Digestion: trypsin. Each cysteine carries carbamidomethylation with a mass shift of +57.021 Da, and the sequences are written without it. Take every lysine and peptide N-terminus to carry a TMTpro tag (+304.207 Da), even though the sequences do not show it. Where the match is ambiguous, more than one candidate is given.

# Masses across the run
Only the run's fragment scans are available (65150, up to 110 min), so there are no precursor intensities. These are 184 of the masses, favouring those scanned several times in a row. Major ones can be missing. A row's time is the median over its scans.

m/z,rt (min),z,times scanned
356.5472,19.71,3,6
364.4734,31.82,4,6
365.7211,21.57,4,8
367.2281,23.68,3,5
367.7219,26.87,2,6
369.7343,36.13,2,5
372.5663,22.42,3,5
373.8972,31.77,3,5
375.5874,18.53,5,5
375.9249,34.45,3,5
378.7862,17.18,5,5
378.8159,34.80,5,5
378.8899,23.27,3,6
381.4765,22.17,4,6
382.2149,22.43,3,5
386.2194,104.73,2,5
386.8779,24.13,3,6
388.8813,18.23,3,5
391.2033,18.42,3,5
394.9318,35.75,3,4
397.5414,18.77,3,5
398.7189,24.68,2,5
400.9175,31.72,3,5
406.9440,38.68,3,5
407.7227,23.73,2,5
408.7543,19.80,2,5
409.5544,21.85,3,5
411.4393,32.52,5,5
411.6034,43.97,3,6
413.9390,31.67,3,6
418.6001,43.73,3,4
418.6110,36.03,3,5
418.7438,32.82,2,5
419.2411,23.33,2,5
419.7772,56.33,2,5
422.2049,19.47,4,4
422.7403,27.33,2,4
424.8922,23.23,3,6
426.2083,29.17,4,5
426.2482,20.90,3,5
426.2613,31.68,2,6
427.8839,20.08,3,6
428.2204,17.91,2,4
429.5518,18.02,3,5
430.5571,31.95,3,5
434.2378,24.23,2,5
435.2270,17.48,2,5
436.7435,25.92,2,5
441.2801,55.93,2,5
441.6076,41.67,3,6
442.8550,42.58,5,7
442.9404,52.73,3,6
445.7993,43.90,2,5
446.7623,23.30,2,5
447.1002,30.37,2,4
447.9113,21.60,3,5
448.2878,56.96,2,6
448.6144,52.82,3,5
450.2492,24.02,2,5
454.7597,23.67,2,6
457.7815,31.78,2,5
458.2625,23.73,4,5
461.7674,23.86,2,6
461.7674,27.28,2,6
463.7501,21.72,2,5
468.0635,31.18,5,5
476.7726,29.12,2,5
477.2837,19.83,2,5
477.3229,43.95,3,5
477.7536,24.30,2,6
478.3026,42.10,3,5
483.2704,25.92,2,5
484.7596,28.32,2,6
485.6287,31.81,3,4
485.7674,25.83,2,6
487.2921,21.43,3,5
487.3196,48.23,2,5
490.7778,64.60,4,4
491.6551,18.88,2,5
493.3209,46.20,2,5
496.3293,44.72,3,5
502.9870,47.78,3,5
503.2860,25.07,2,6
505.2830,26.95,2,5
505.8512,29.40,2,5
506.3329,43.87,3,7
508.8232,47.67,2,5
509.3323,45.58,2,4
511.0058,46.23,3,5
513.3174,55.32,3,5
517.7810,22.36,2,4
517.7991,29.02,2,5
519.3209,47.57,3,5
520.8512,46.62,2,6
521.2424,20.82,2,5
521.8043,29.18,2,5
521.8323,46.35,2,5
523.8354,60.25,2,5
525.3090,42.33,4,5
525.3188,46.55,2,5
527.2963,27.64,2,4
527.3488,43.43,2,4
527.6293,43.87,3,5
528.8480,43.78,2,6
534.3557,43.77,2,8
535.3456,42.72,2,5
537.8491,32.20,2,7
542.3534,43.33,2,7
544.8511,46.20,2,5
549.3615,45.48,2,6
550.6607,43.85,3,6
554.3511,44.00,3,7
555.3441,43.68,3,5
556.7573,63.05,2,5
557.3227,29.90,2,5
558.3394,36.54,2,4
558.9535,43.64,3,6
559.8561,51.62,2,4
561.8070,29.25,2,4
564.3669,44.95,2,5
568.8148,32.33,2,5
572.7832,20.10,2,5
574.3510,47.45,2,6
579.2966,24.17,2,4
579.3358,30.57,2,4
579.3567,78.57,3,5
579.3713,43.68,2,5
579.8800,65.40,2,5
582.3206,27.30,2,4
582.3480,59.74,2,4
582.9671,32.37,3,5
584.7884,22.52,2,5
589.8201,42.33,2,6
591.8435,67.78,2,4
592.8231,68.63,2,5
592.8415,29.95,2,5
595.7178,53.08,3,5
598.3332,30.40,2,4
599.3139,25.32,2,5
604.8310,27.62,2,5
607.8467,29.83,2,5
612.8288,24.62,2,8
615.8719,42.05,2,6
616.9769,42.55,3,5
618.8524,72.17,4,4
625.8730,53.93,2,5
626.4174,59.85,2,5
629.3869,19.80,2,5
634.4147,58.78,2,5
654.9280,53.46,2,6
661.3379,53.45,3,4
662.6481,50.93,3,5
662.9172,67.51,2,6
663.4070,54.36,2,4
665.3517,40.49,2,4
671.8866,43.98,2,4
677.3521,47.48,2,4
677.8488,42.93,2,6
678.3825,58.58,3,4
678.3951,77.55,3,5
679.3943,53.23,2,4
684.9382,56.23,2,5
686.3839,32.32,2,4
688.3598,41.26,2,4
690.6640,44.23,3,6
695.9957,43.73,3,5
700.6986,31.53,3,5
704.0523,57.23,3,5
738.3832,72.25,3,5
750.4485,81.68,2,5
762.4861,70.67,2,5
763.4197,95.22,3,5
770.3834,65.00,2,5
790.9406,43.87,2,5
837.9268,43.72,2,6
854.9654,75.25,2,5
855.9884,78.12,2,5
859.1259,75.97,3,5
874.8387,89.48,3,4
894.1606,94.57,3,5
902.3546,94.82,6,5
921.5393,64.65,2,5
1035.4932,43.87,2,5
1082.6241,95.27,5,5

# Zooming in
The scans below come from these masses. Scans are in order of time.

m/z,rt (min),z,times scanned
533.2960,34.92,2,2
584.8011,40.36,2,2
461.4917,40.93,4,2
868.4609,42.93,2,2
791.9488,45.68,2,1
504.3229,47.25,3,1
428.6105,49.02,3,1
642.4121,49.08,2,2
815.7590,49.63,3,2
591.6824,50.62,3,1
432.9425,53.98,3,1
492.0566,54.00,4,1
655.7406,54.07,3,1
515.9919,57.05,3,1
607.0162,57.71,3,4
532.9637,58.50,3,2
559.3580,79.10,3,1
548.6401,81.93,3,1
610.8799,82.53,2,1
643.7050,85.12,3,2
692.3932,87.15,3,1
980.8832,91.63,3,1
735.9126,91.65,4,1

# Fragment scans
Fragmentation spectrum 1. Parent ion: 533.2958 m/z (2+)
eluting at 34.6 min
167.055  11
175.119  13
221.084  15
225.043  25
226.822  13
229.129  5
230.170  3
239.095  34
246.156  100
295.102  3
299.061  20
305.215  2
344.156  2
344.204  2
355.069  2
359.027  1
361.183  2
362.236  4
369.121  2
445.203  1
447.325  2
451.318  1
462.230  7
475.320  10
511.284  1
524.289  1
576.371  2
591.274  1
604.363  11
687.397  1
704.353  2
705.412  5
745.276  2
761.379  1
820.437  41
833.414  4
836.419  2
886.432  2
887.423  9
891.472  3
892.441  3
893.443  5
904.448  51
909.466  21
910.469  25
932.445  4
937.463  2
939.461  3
Labelled peaks:
- 175.119: y1+
- 246.156: y2+
- 361.183: y3+
- 462.230: y4+
- 591.274: y5+
- 704.353: y6+
- 362.236: b1+
- 475.320: b2+
- 604.363: b3+
- 705.412: b4+
- 820.437: b5+
- 891.472: b6+
- 229.129: y2-NH3+
- 344.156: y3-NH3+
- 445.203: y4-NH3+
- 687.397: b4-H2O+
- 447.325: a2+
- 576.371: a3+
- 524.289: p-H2O++
- 305.215: whole tag
Assignment: GLETDAR (99%)

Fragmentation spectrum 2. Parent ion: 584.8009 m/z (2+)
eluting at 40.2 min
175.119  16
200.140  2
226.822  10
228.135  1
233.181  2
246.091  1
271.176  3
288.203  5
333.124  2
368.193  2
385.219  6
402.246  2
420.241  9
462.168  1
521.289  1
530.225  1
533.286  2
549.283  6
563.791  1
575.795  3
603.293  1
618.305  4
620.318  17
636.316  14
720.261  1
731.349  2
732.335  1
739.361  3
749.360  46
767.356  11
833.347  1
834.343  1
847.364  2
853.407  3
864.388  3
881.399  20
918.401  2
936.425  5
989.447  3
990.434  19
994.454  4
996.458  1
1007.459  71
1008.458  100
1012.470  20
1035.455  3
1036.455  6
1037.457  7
Labelled peaks:
- 175.119: y1+
- 288.203: y2+
- 402.246: y3+
- 533.286: y4+
- 620.318: y5+
- 749.360: y6+
- 420.241: b1+
- 549.283: b2+
- 636.316: b3+
- 767.356: b4+
- 881.399: b5+
- 271.176: y2-NH3+
- 385.219: y3-NH3+
- 603.293: y5-NH3+
- 731.349: y6-H2O+
- 732.335: y6-NH3+
- 618.305: b3-H2O+
- 521.289: a2+
- 739.361: a4+
- 853.407: a5+
- 575.795: p-H2O++
- 333.124: internal SMN
- 462.168: internal ESMN
Assignment: DESMNIR (99%)

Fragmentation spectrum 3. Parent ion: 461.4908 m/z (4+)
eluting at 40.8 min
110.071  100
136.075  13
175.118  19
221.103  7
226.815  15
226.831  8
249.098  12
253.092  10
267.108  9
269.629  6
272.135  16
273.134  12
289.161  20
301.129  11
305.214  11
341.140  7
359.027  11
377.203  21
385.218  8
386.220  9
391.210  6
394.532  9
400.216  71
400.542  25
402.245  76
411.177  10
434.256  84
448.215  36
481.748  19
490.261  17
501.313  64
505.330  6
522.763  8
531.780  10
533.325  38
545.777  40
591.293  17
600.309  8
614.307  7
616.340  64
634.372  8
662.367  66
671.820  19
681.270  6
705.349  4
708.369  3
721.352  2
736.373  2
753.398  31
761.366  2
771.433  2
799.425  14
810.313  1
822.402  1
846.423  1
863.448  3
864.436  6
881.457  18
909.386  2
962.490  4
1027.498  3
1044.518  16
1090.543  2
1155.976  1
Labelled peaks:
- 175.118: y1+
- 289.161: y2+
- 402.245: y3+
- 501.313: y4+
- 616.340: y5+
- 753.398: y6+
- 377.203: y6++
- 881.457: y7+
- 1044.518: y8+
- 522.763: y8++
- 591.293: y9++
- 394.532: y9+++
- 705.349: y11++
- 434.256: b1+
- 533.325: b2+
- 662.367: b3+
- 799.425: b4+
- 400.216: b4++
- 962.490: b5+
- 481.748: b5++
- 1090.543: b6+
- 545.777: b6++
- 614.307: b7++
- 671.820: b8++
- 448.215: b8+++
- 721.352: b9++
- 272.135: y2-NH3+
- 385.218: y3-NH3+
- 736.373: y6-NH3+
- 863.448: y7-H2O+
- 864.436: y7-NH3+
- 1027.498: y8-NH3+
- 391.210: b4-H2O++
- 505.330: a2+
- 634.372: a3+
- 771.433: a4+
- 249.098: internal EH-H2O
- 253.092: internal HD
- 267.108: internal EH
- 273.134: internal HY-CO
- 301.129: internal HY
- 110.071: imm H
- 136.075: imm Y
- 305.214: whole tag
Assignment: EVEHYQHDVLNR (99%)

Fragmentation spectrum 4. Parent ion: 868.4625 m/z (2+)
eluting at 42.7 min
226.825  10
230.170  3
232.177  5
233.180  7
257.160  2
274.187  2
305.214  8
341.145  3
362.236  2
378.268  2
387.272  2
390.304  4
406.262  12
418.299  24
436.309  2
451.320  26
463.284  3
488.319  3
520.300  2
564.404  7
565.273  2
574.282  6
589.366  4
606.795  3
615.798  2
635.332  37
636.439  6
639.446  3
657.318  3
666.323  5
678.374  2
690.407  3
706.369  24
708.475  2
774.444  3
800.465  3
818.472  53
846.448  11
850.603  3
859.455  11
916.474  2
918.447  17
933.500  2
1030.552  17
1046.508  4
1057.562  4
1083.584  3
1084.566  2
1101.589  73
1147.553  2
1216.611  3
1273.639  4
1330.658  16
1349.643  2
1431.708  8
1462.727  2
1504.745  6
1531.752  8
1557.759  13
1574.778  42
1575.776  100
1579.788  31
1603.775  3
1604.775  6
Labelled peaks:
- 274.187: y2+
- 387.272: y3+
- 488.319: y4+
- 589.366: y5+
- 690.407: y6+
- 818.472: y7+
- 933.500: y8+
- 1030.552: y9+
- 1101.589: y10+
- 1216.611: y11+
- 1273.639: y12+
- 1330.658: y13+
- 406.262: b1+
- 463.284: b2+
- 520.300: b3+
- 635.332: b4+
- 706.369: b5+
- 918.447: b7+
- 1046.508: b8+
- 1147.553: b9+
- 1349.643: b11+
- 1462.727: b12+
- 257.160: y2-NH3+
- 800.465: y7-H2O+
- 916.474: y8-NH3+
- 1083.584: y10-H2O+
- 1084.566: y10-NH3+
- 657.318: y13-NH3++
- 378.268: a1+
- 678.374: a5+
- 859.455: p-H2O++
- 341.145: internal PDQ
- 305.214: whole tag
Assignment: TGGDAPDQTTTIVR (99%)

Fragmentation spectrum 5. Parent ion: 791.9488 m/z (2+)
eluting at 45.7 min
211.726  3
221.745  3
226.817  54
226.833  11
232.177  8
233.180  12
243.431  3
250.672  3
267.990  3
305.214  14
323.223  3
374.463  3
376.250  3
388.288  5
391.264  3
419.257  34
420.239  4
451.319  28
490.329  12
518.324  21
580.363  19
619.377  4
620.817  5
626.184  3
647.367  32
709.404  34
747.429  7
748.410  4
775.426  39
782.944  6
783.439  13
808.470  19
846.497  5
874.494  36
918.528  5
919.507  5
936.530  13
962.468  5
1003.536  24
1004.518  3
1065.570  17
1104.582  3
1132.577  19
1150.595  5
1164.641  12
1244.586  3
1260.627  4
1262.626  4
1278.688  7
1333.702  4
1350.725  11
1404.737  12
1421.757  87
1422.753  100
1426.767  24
Labelled peaks:
- 451.319: y1+
- 580.363: y2+
- 709.404: y3+
- 808.470: y4+
- 936.530: y5+
- 1065.570: y6+
- 1164.641: y7+
- 419.257: b1+
- 518.324: b2+
- 647.367: b3+
- 775.426: b4+
- 874.494: b5+
- 1003.536: b6+
- 1132.577: b7+
- 918.528: y5-H2O+
- 919.507: y5-NH3+
- 391.264: a1+
- 490.329: a2+
- 619.377: a3+
- 747.429: a4+
- 846.497: a5+
- 1104.582: a7+
- 782.944: p-H2O++
- 783.439: p-NH3++
- 305.214: whole tag
Assignment: NVEQVEEK (99%)

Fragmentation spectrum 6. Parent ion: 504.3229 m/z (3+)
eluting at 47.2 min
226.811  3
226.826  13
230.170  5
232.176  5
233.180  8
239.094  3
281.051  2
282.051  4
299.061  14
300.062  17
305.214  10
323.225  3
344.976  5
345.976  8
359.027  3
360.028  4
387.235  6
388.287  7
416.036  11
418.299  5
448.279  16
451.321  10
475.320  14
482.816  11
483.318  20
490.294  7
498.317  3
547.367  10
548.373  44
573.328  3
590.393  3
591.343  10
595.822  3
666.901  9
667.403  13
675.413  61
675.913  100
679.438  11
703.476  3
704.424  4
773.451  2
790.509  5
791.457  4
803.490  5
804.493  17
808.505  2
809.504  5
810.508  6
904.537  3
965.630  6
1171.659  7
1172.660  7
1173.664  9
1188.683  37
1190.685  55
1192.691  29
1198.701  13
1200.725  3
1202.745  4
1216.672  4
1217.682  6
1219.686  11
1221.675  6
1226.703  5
Labelled peaks:
- 490.294: b2+
- 591.343: b3+
- 704.424: b4+
- 791.457: b5+
- 904.537: b6+
- 590.393: y2-NH3+
- 703.476: y3-NH3+
- 790.509: y4-NH3+
- 573.328: b3-H2O+
- 773.451: b5-H2O+
- 498.317: p-H2O+++
- 305.214: whole tag
Assignment: GQTLSLKR (75%)

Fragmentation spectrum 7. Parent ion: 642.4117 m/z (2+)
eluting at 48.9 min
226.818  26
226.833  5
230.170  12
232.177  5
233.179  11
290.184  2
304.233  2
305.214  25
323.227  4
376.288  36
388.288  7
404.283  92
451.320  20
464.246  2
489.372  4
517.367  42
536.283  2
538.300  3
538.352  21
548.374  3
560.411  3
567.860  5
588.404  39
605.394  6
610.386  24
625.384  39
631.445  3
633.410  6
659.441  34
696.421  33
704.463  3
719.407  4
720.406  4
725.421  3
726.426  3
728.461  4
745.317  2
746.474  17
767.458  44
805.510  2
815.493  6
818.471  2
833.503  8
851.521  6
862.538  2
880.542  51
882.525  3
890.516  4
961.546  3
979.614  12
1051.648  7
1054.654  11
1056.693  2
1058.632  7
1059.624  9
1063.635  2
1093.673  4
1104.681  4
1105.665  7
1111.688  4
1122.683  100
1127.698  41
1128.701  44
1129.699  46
Labelled peaks:
- 451.320: y1+
- 538.352: y2+
- 625.384: y3+
- 696.421: y4+
- 767.458: y5+
- 880.542: y6+
- 404.283: b1+
- 517.367: b2+
- 588.404: b3+
- 659.441: b4+
- 746.474: b5+
- 833.503: b6+
- 862.538: y6-H2O+
- 728.461: b5-H2O+
- 815.493: b6-H2O+
- 376.288: a1+
- 489.372: a2+
- 560.411: a3+
- 631.445: a4+
- 805.510: a6+
- 633.410: p-H2O++
- 305.214: whole tag
Assignment: VIAASSK (99%)

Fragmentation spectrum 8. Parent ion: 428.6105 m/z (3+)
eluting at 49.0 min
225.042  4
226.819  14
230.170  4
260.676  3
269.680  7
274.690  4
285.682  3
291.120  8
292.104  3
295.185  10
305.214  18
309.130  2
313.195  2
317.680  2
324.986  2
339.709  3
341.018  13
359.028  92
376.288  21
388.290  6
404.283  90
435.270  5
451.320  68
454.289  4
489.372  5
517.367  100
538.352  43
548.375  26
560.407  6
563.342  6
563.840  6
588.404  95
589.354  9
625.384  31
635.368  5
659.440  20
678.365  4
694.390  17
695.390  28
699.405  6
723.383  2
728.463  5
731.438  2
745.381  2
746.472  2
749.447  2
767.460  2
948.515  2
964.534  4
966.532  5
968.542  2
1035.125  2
The same neutral mass as scan 7, in a different charge state and at about the same time. Shared peaks include that scan's b2+, b3+, b4+, b5+, y1+, y2+, y3+ and y5+.
Labelled peaks:
- 451.320: y1+
- 538.352: y2+
- 269.680: y2++
- 625.384: y3+
- 313.195: y3++
- 767.460: y5+
- 404.283: b1+
- 517.367: b2+
- 588.404: b3+
- 659.440: b4+
- 746.472: b5+
- 260.676: y2-H2O++
- 339.709: y4-H2O++
- 749.447: y5-H2O+
- 728.463: b5-H2O+
- 376.288: a1+
- 489.372: a2+
- 560.407: a3+
- 305.214: whole tag
Assignment: VIAASSK (99%)

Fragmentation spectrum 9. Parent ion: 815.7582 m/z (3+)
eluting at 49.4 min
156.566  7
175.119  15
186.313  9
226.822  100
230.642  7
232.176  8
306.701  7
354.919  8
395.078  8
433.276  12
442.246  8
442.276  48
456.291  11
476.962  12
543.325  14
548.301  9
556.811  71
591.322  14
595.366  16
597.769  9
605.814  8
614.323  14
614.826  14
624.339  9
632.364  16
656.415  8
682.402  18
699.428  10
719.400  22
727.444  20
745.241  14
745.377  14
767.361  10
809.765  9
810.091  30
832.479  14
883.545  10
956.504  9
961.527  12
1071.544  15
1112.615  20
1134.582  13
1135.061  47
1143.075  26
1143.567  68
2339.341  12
Labelled peaks: no assignments
Assignment: no reliable match

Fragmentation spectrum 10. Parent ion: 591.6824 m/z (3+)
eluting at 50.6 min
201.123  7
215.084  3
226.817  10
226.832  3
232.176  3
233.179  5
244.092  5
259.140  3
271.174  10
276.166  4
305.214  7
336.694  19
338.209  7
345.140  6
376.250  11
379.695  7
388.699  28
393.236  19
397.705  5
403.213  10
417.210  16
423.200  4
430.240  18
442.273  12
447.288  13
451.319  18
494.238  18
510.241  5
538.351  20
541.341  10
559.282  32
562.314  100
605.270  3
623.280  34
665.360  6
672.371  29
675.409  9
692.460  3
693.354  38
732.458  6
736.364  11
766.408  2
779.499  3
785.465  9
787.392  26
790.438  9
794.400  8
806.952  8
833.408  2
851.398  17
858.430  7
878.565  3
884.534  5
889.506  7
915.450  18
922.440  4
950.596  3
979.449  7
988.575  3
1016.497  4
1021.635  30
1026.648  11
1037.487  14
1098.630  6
Labelled peaks:
- 451.319: y1+
- 538.351: y2+
- 675.409: y3+
- 338.209: y3++
- 790.438: y4+
- 889.506: y5+
- 988.575: y6+
- 442.273: b1+
- 541.341: b2+
- 271.174: b2++
- 336.694: b3++
- 785.465: b4+
- 393.236: b4++
- 884.534: b5+
- 1098.630: b7+
- 305.214: whole tag
Assignment: HVMLVVDHSK (99%)
Looks chimeric with: AADMTGADIEAM(ox)TR/3 at m/z 591.62, with y2+ 276.166, y3+ 423.200, b2+ 447.288, y4+ 494.238, b3+ 562.314, y5+ 623.280, b4+ 693.354, y6+ 736.364, b5+ 794.400, y9+ 979.449, b8+ 1037.487

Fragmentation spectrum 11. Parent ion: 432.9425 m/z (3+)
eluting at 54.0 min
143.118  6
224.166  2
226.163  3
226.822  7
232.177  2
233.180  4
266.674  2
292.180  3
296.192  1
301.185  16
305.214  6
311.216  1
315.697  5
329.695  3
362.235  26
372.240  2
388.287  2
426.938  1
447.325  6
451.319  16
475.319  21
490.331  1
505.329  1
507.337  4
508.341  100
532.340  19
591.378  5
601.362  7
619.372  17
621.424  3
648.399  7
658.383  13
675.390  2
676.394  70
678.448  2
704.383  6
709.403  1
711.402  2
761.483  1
Labelled peaks:
- 451.319: y1+
- 226.163: y1++
- 508.341: y2+
- 621.424: y3+
- 311.216: y3++
- 678.448: y4+
- 362.235: b1+
- 475.319: b2+
- 532.340: b3+
- 619.372: b4+
- 676.394: b5+
- 490.331: y2-H2O+
- 601.362: b4-H2O+
- 658.383: b5-H2O+
- 447.325: a2+
- 591.378: a4+
- 648.399: a5+
- 426.938: p-H2O+++
- 305.214: whole tag
Assignment: GIGSGLGK (99%)

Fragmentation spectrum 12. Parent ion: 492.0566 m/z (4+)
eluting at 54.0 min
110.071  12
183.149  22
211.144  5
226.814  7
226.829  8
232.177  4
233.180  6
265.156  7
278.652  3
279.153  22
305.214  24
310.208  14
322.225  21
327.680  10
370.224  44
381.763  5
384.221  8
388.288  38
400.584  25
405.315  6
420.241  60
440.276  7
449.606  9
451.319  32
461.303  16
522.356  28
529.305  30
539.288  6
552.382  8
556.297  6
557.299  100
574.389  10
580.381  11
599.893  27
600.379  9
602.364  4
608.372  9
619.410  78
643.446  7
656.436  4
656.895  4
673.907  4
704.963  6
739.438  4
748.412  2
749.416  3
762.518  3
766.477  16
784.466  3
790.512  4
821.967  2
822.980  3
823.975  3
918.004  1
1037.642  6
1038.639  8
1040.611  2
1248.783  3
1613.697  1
Labelled peaks:
- 451.319: y1+
- 522.356: y2+
- 619.410: y3+
- 310.208: y3++
- 766.477: y4+
- 599.893: y5++
- 656.436: y6++
- 704.963: y7++
- 420.241: b1+
- 557.299: b2+
- 279.153: b2++
- 327.680: b3++
- 384.221: b4++
- 600.379: b5++
- 400.584: b5+++
- 673.907: b6++
- 449.606: b6+++
- 539.288: b2-H2O+
- 529.305: a2+
- 183.149: internal PI-CO
- 211.144: internal PI
- 552.382: internal KF-CO
- 580.381: internal KF
- 643.446: internal PIK
- 790.512: internal PIKF
- 110.071: imm H
- 305.214: whole tag
Assignment: DHPIKFPAK (95%)

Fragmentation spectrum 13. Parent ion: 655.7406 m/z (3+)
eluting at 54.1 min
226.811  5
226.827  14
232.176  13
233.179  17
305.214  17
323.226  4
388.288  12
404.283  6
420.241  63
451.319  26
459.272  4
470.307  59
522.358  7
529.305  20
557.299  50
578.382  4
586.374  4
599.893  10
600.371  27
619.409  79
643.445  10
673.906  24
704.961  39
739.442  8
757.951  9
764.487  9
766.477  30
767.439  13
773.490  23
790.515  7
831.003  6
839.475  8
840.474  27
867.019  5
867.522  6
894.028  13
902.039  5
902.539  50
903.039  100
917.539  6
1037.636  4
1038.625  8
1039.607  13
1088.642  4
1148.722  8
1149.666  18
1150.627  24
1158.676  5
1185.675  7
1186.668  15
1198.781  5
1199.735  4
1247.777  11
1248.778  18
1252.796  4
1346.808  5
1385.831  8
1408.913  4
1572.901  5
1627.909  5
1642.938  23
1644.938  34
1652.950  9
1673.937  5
Same neutral mass as scan 12, at another charge and at about the same time. The peaks in common include scan 12's b5++, b6++, y1+, y2+, y3+, y4+, y5++ and y7++.
Labelled peaks:
- 451.319: y1+
- 522.358: y2+
- 619.409: y3+
- 766.477: y4+
- 1198.781: y5+
- 599.893: y5++
- 1408.913: y7+
- 704.961: y7++
- 470.307: y7+++
- 773.490: y8++
- 420.241: b1+
- 557.299: b2+
- 767.439: b4+
- 1199.735: b5+
- 600.371: b5++
- 1346.808: b6+
- 673.906: b6++
- 757.951: b8++
- 529.305: a2+
- 739.442: a4+
- 643.445: internal PIK
- 790.515: internal PIKF
- 305.214: whole tag
Assignment: DHPIKFPAK (95%)

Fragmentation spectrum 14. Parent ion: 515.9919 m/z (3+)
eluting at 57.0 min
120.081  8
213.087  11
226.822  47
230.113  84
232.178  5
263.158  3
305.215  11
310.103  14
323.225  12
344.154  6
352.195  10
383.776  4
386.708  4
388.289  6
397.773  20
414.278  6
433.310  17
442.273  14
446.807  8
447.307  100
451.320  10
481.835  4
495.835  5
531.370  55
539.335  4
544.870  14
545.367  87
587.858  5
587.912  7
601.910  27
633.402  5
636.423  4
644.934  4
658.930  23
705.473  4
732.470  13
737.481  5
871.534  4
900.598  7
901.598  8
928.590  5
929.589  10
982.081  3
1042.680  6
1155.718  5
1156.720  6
Labelled peaks:
- 230.113: y2+
- 344.154: y3+
- 397.773: b2++
- 447.307: b3++
- 495.835: b4++
- 545.367: b5++
- 601.910: b6++
- 658.930: b7++
- 213.087: y2-NH3+
- 305.215: whole tag
Assignment: GKVPVINPN (99%)

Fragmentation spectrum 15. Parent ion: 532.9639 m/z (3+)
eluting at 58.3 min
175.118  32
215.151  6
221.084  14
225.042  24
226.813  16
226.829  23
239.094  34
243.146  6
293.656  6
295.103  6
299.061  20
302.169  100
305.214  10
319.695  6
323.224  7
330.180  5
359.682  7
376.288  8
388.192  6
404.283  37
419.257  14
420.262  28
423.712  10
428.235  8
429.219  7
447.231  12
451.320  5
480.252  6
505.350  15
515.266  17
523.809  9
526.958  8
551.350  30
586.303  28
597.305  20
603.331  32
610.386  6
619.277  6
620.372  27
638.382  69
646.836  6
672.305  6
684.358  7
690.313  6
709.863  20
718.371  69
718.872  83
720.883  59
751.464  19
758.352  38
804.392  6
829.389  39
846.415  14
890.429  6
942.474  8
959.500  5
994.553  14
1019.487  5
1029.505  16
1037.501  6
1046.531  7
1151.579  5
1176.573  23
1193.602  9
Labelled peaks:
- 175.118: y1+
- 603.331: y5+
- 302.169: y5++
- 359.682: y6++
- 388.192: y7++
- 846.415: y8+
- 423.712: y8++
- 959.500: y9+
- 480.252: y9++
- 1046.531: y10+
- 1193.602: y11+
- 597.305: y11++
- 404.283: b1+
- 551.350: b2+
- 638.382: b3+
- 751.464: b4+
- 994.553: b7+
- 428.235: y3-NH3+
- 515.266: y4-NH3+
- 586.303: y5-NH3+
- 293.656: y5-NH3++
- 758.352: y7-NH3+
- 829.389: y8-NH3+
- 942.474: y9-NH3+
- 1029.505: y10-NH3+
- 1176.573: y11-NH3+
- 620.372: b3-H2O+
- 376.288: a1+
- 610.386: a3+
- 526.958: p-H2O+++
- 429.219: internal ASNR
- 305.214: whole tag
Assignment: VFSLAGDASNRR (99%)

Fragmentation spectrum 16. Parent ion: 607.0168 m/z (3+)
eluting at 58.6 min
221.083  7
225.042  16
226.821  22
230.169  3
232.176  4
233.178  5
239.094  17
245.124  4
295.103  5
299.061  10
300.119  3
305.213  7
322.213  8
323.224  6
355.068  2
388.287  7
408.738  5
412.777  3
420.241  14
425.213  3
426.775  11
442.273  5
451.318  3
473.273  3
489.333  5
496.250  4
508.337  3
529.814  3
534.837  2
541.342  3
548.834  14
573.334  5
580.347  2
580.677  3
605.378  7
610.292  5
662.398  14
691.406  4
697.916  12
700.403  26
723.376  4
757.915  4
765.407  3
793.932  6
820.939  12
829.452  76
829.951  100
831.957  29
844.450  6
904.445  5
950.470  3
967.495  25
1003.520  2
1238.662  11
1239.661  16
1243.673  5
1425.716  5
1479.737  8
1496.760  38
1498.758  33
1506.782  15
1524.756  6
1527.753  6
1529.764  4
Labelled peaks:
- 425.213: y3+
- 496.250: y4+
- 610.292: y5+
- 723.376: y6+
- 967.495: y8+
- 700.403: y9++
- 420.241: b1+
- 426.775: b2++
- 548.834: b4++
- 605.378: b5++
- 662.398: b6++
- 697.916: b7++
- 245.124: y2-NH3+
- 950.470: y8-NH3+
- 305.213: whole tag
Assignment: DKPFLNAYSR (99%)

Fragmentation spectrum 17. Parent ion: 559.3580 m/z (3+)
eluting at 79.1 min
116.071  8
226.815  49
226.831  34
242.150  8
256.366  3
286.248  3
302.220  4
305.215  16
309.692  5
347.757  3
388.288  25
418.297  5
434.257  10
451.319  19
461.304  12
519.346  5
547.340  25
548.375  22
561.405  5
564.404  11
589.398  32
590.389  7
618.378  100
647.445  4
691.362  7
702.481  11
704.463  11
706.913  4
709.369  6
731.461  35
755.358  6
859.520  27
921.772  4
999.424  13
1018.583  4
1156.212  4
Labelled peaks:
- 116.071: y1+
- 548.375: y2+
- 647.445: y3+
- 704.463: y4+
- 434.257: b1+
- 547.340: b2+
- 618.378: b3+
- 731.461: b4+
- 859.520: b5+
- 519.346: a2+
- 242.150: internal LQ
- 589.398: internal GVK
- 702.481: internal IGVK
- 305.215: whole tag
Assignment: ELALQIGVKP (99%)

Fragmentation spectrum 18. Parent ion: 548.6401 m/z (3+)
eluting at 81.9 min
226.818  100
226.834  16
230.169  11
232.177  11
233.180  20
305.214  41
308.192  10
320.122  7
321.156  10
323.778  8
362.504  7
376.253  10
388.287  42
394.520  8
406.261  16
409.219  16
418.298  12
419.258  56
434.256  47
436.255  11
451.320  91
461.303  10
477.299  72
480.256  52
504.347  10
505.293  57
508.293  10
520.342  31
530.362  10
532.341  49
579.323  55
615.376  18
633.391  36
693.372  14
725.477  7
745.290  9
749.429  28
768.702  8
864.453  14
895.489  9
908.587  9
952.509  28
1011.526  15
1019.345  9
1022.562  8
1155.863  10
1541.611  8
Labelled peaks:
- 409.219: y3+
- 480.256: y4+
- 579.323: y5+
- 749.429: y7+
- 864.453: y8+
- 1011.526: y9+
- 419.258: b1+
- 532.341: b2+
- 633.391: b3+
- 895.489: b5+
- 952.509: b6+
- 321.156: y2-NH3+
- 615.376: b3-H2O+
- 504.347: a2+
- 320.122: internal FDG
- 305.214: whole tag
Assignment: NITFDGLVAAYR (99%)

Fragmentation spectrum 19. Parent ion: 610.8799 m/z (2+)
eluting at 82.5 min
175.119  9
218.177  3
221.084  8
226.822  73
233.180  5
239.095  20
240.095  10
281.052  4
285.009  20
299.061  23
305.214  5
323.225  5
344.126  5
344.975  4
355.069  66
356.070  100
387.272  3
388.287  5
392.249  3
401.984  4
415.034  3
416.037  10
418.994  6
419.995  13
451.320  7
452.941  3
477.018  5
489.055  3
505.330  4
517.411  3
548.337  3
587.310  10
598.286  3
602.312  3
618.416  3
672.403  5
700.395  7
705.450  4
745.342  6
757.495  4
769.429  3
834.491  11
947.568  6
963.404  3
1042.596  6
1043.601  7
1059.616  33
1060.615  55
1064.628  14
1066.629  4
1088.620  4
Labelled peaks:
- 175.119: y1+
- 387.272: y3+
- 392.249: b1+
- 505.330: b2+
- 618.416: b3+
- 705.450: b4+
- 834.491: b5+
- 947.568: b6+
- 305.214: whole tag
Assignment: SILSELVR (90%)

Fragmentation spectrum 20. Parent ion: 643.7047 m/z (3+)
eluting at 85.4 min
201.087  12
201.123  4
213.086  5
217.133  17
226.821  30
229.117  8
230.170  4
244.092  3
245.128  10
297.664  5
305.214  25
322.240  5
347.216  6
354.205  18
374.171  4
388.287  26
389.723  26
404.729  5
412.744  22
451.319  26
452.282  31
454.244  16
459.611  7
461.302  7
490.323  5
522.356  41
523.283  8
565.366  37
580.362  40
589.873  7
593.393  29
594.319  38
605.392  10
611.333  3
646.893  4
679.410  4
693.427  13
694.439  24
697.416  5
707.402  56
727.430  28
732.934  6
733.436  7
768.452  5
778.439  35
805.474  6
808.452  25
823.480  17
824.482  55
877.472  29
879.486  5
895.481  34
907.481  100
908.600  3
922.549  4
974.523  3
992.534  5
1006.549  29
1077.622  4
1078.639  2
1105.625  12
Labelled peaks:
- 451.319: y1+
- 580.362: y2+
- 727.430: y3+
- 824.482: y4+
- 412.744: y4++
- 452.282: b1+
- 565.366: b2+
- 693.427: b3+
- 808.452: b4+
- 895.481: b5+
- 992.534: b6+
- 1105.625: b7+
- 877.472: b5-H2O+
- 974.523: b6-H2O+
- 1077.622: a7+
- 374.171: internal PFE
- 305.214: whole tag
Assignment: FLQDSPLPFEK (99%)

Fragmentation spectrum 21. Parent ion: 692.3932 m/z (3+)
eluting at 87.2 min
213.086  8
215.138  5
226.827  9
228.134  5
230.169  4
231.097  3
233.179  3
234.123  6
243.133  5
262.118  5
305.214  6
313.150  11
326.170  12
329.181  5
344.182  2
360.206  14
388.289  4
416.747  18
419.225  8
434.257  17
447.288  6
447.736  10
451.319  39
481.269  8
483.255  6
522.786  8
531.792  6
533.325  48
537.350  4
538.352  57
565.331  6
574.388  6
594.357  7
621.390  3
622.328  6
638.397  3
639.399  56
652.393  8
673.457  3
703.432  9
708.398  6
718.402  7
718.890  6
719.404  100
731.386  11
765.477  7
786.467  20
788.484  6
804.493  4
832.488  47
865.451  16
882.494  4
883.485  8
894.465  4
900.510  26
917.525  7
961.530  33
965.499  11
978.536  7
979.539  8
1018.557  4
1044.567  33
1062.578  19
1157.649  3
Labelled peaks:
- 451.319: y1+
- 538.352: y2+
- 639.399: y3+
- 786.467: y4+
- 900.510: y5+
- 434.257: b1+
- 533.325: b2+
- 719.404: b3+
- 832.488: b4+
- 961.530: b5+
- 1062.578: b6+
- 621.390: y3-H2O+
- 882.494: y5-H2O+
- 883.485: y5-NH3+
- 1044.567: b6-H2O+
- 1157.649: b7-H2O+
- 804.493: a4+
- 213.086: internal ET-H2O
- 215.138: internal TI
- 228.134: internal IN
- 231.097: internal ET
- 234.123: internal NF-CO
- 243.133: internal LE
- 262.118: internal NF
- 326.170: internal LET-H2O
- 329.181: internal TIN
- 344.182: internal LET
- 305.214: whole tag
Assignment: EVWLETINFTSK (99%)

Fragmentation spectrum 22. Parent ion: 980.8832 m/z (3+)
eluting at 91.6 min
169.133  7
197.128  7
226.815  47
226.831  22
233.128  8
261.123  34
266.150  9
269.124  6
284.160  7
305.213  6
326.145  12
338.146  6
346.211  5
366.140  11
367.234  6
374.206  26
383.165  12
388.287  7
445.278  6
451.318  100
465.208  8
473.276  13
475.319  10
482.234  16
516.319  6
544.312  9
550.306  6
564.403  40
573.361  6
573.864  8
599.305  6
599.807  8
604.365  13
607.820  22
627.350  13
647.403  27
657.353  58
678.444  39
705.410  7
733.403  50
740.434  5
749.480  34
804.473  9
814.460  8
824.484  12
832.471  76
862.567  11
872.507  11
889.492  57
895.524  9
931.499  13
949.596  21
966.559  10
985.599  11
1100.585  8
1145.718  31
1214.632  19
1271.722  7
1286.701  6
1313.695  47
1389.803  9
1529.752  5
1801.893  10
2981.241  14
Labelled peaks:
- 451.318: y1+
- 564.403: y2+
- 824.484: y4+
- 895.524: y5+
- 966.559: y6+
- 647.403: b3+
- 872.507: b5+
- 985.599: b6+
- 1271.722: b9+
- 305.213: whole tag
Assignment: TLQPQLSQASFENLLAAEMLK (90%)

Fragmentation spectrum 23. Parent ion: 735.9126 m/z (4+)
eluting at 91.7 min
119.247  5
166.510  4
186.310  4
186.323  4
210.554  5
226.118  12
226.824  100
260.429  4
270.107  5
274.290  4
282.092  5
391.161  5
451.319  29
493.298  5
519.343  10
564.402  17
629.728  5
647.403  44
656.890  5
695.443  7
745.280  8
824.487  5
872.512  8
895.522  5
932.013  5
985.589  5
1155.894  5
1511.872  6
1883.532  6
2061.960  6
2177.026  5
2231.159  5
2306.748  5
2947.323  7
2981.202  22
The same neutral mass as scan 22, in a different charge state and at about the same time. Shared peaks include that scan's b3+, b5+, b6+, y1+, y2+, y4+ and y5+.
Labelled peaks:
- 451.319: y1+
- 564.402: y2+
- 695.443: y3+
- 824.487: y4+
- 895.522: y5+
- 519.343: b2+
- 647.403: b3+
- 872.512: b5+
- 985.589: b6+
- 391.161: internal FEN
Assignment: TLQPQLSQASFENLLAAEMLK (90%)

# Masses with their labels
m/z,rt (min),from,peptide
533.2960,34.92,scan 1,GLETDAR
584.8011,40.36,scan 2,DESMNIR
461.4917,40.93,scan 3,EVEHYQHDVLNR
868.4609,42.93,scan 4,TGGDAPDQTTTIVR
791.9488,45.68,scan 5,NVEQVEEK
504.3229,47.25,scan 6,GQTLSLKR (uncertain)
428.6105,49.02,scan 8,VIAASSK
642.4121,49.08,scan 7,VIAASSK
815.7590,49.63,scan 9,not assigned
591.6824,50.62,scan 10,HVMLVVDHSK
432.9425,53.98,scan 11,GIGSGLGK
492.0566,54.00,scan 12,DHPIKFPAK
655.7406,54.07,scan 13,DHPIKFPAK
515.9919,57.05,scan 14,GKVPVINPN
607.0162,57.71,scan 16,DKPFLNAYSR
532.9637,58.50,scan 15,VFSLAGDASNRR
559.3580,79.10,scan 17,ELALQIGVKP
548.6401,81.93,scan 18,NITFDGLVAAYR
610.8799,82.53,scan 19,SILSELVR
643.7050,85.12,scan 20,FLQDSPLPFEK
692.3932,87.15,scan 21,EVWLETINFTSK
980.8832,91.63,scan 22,TLQPQLSQASFENLLAAEMLK
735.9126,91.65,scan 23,TLQPQLSQASFENLLAAEMLK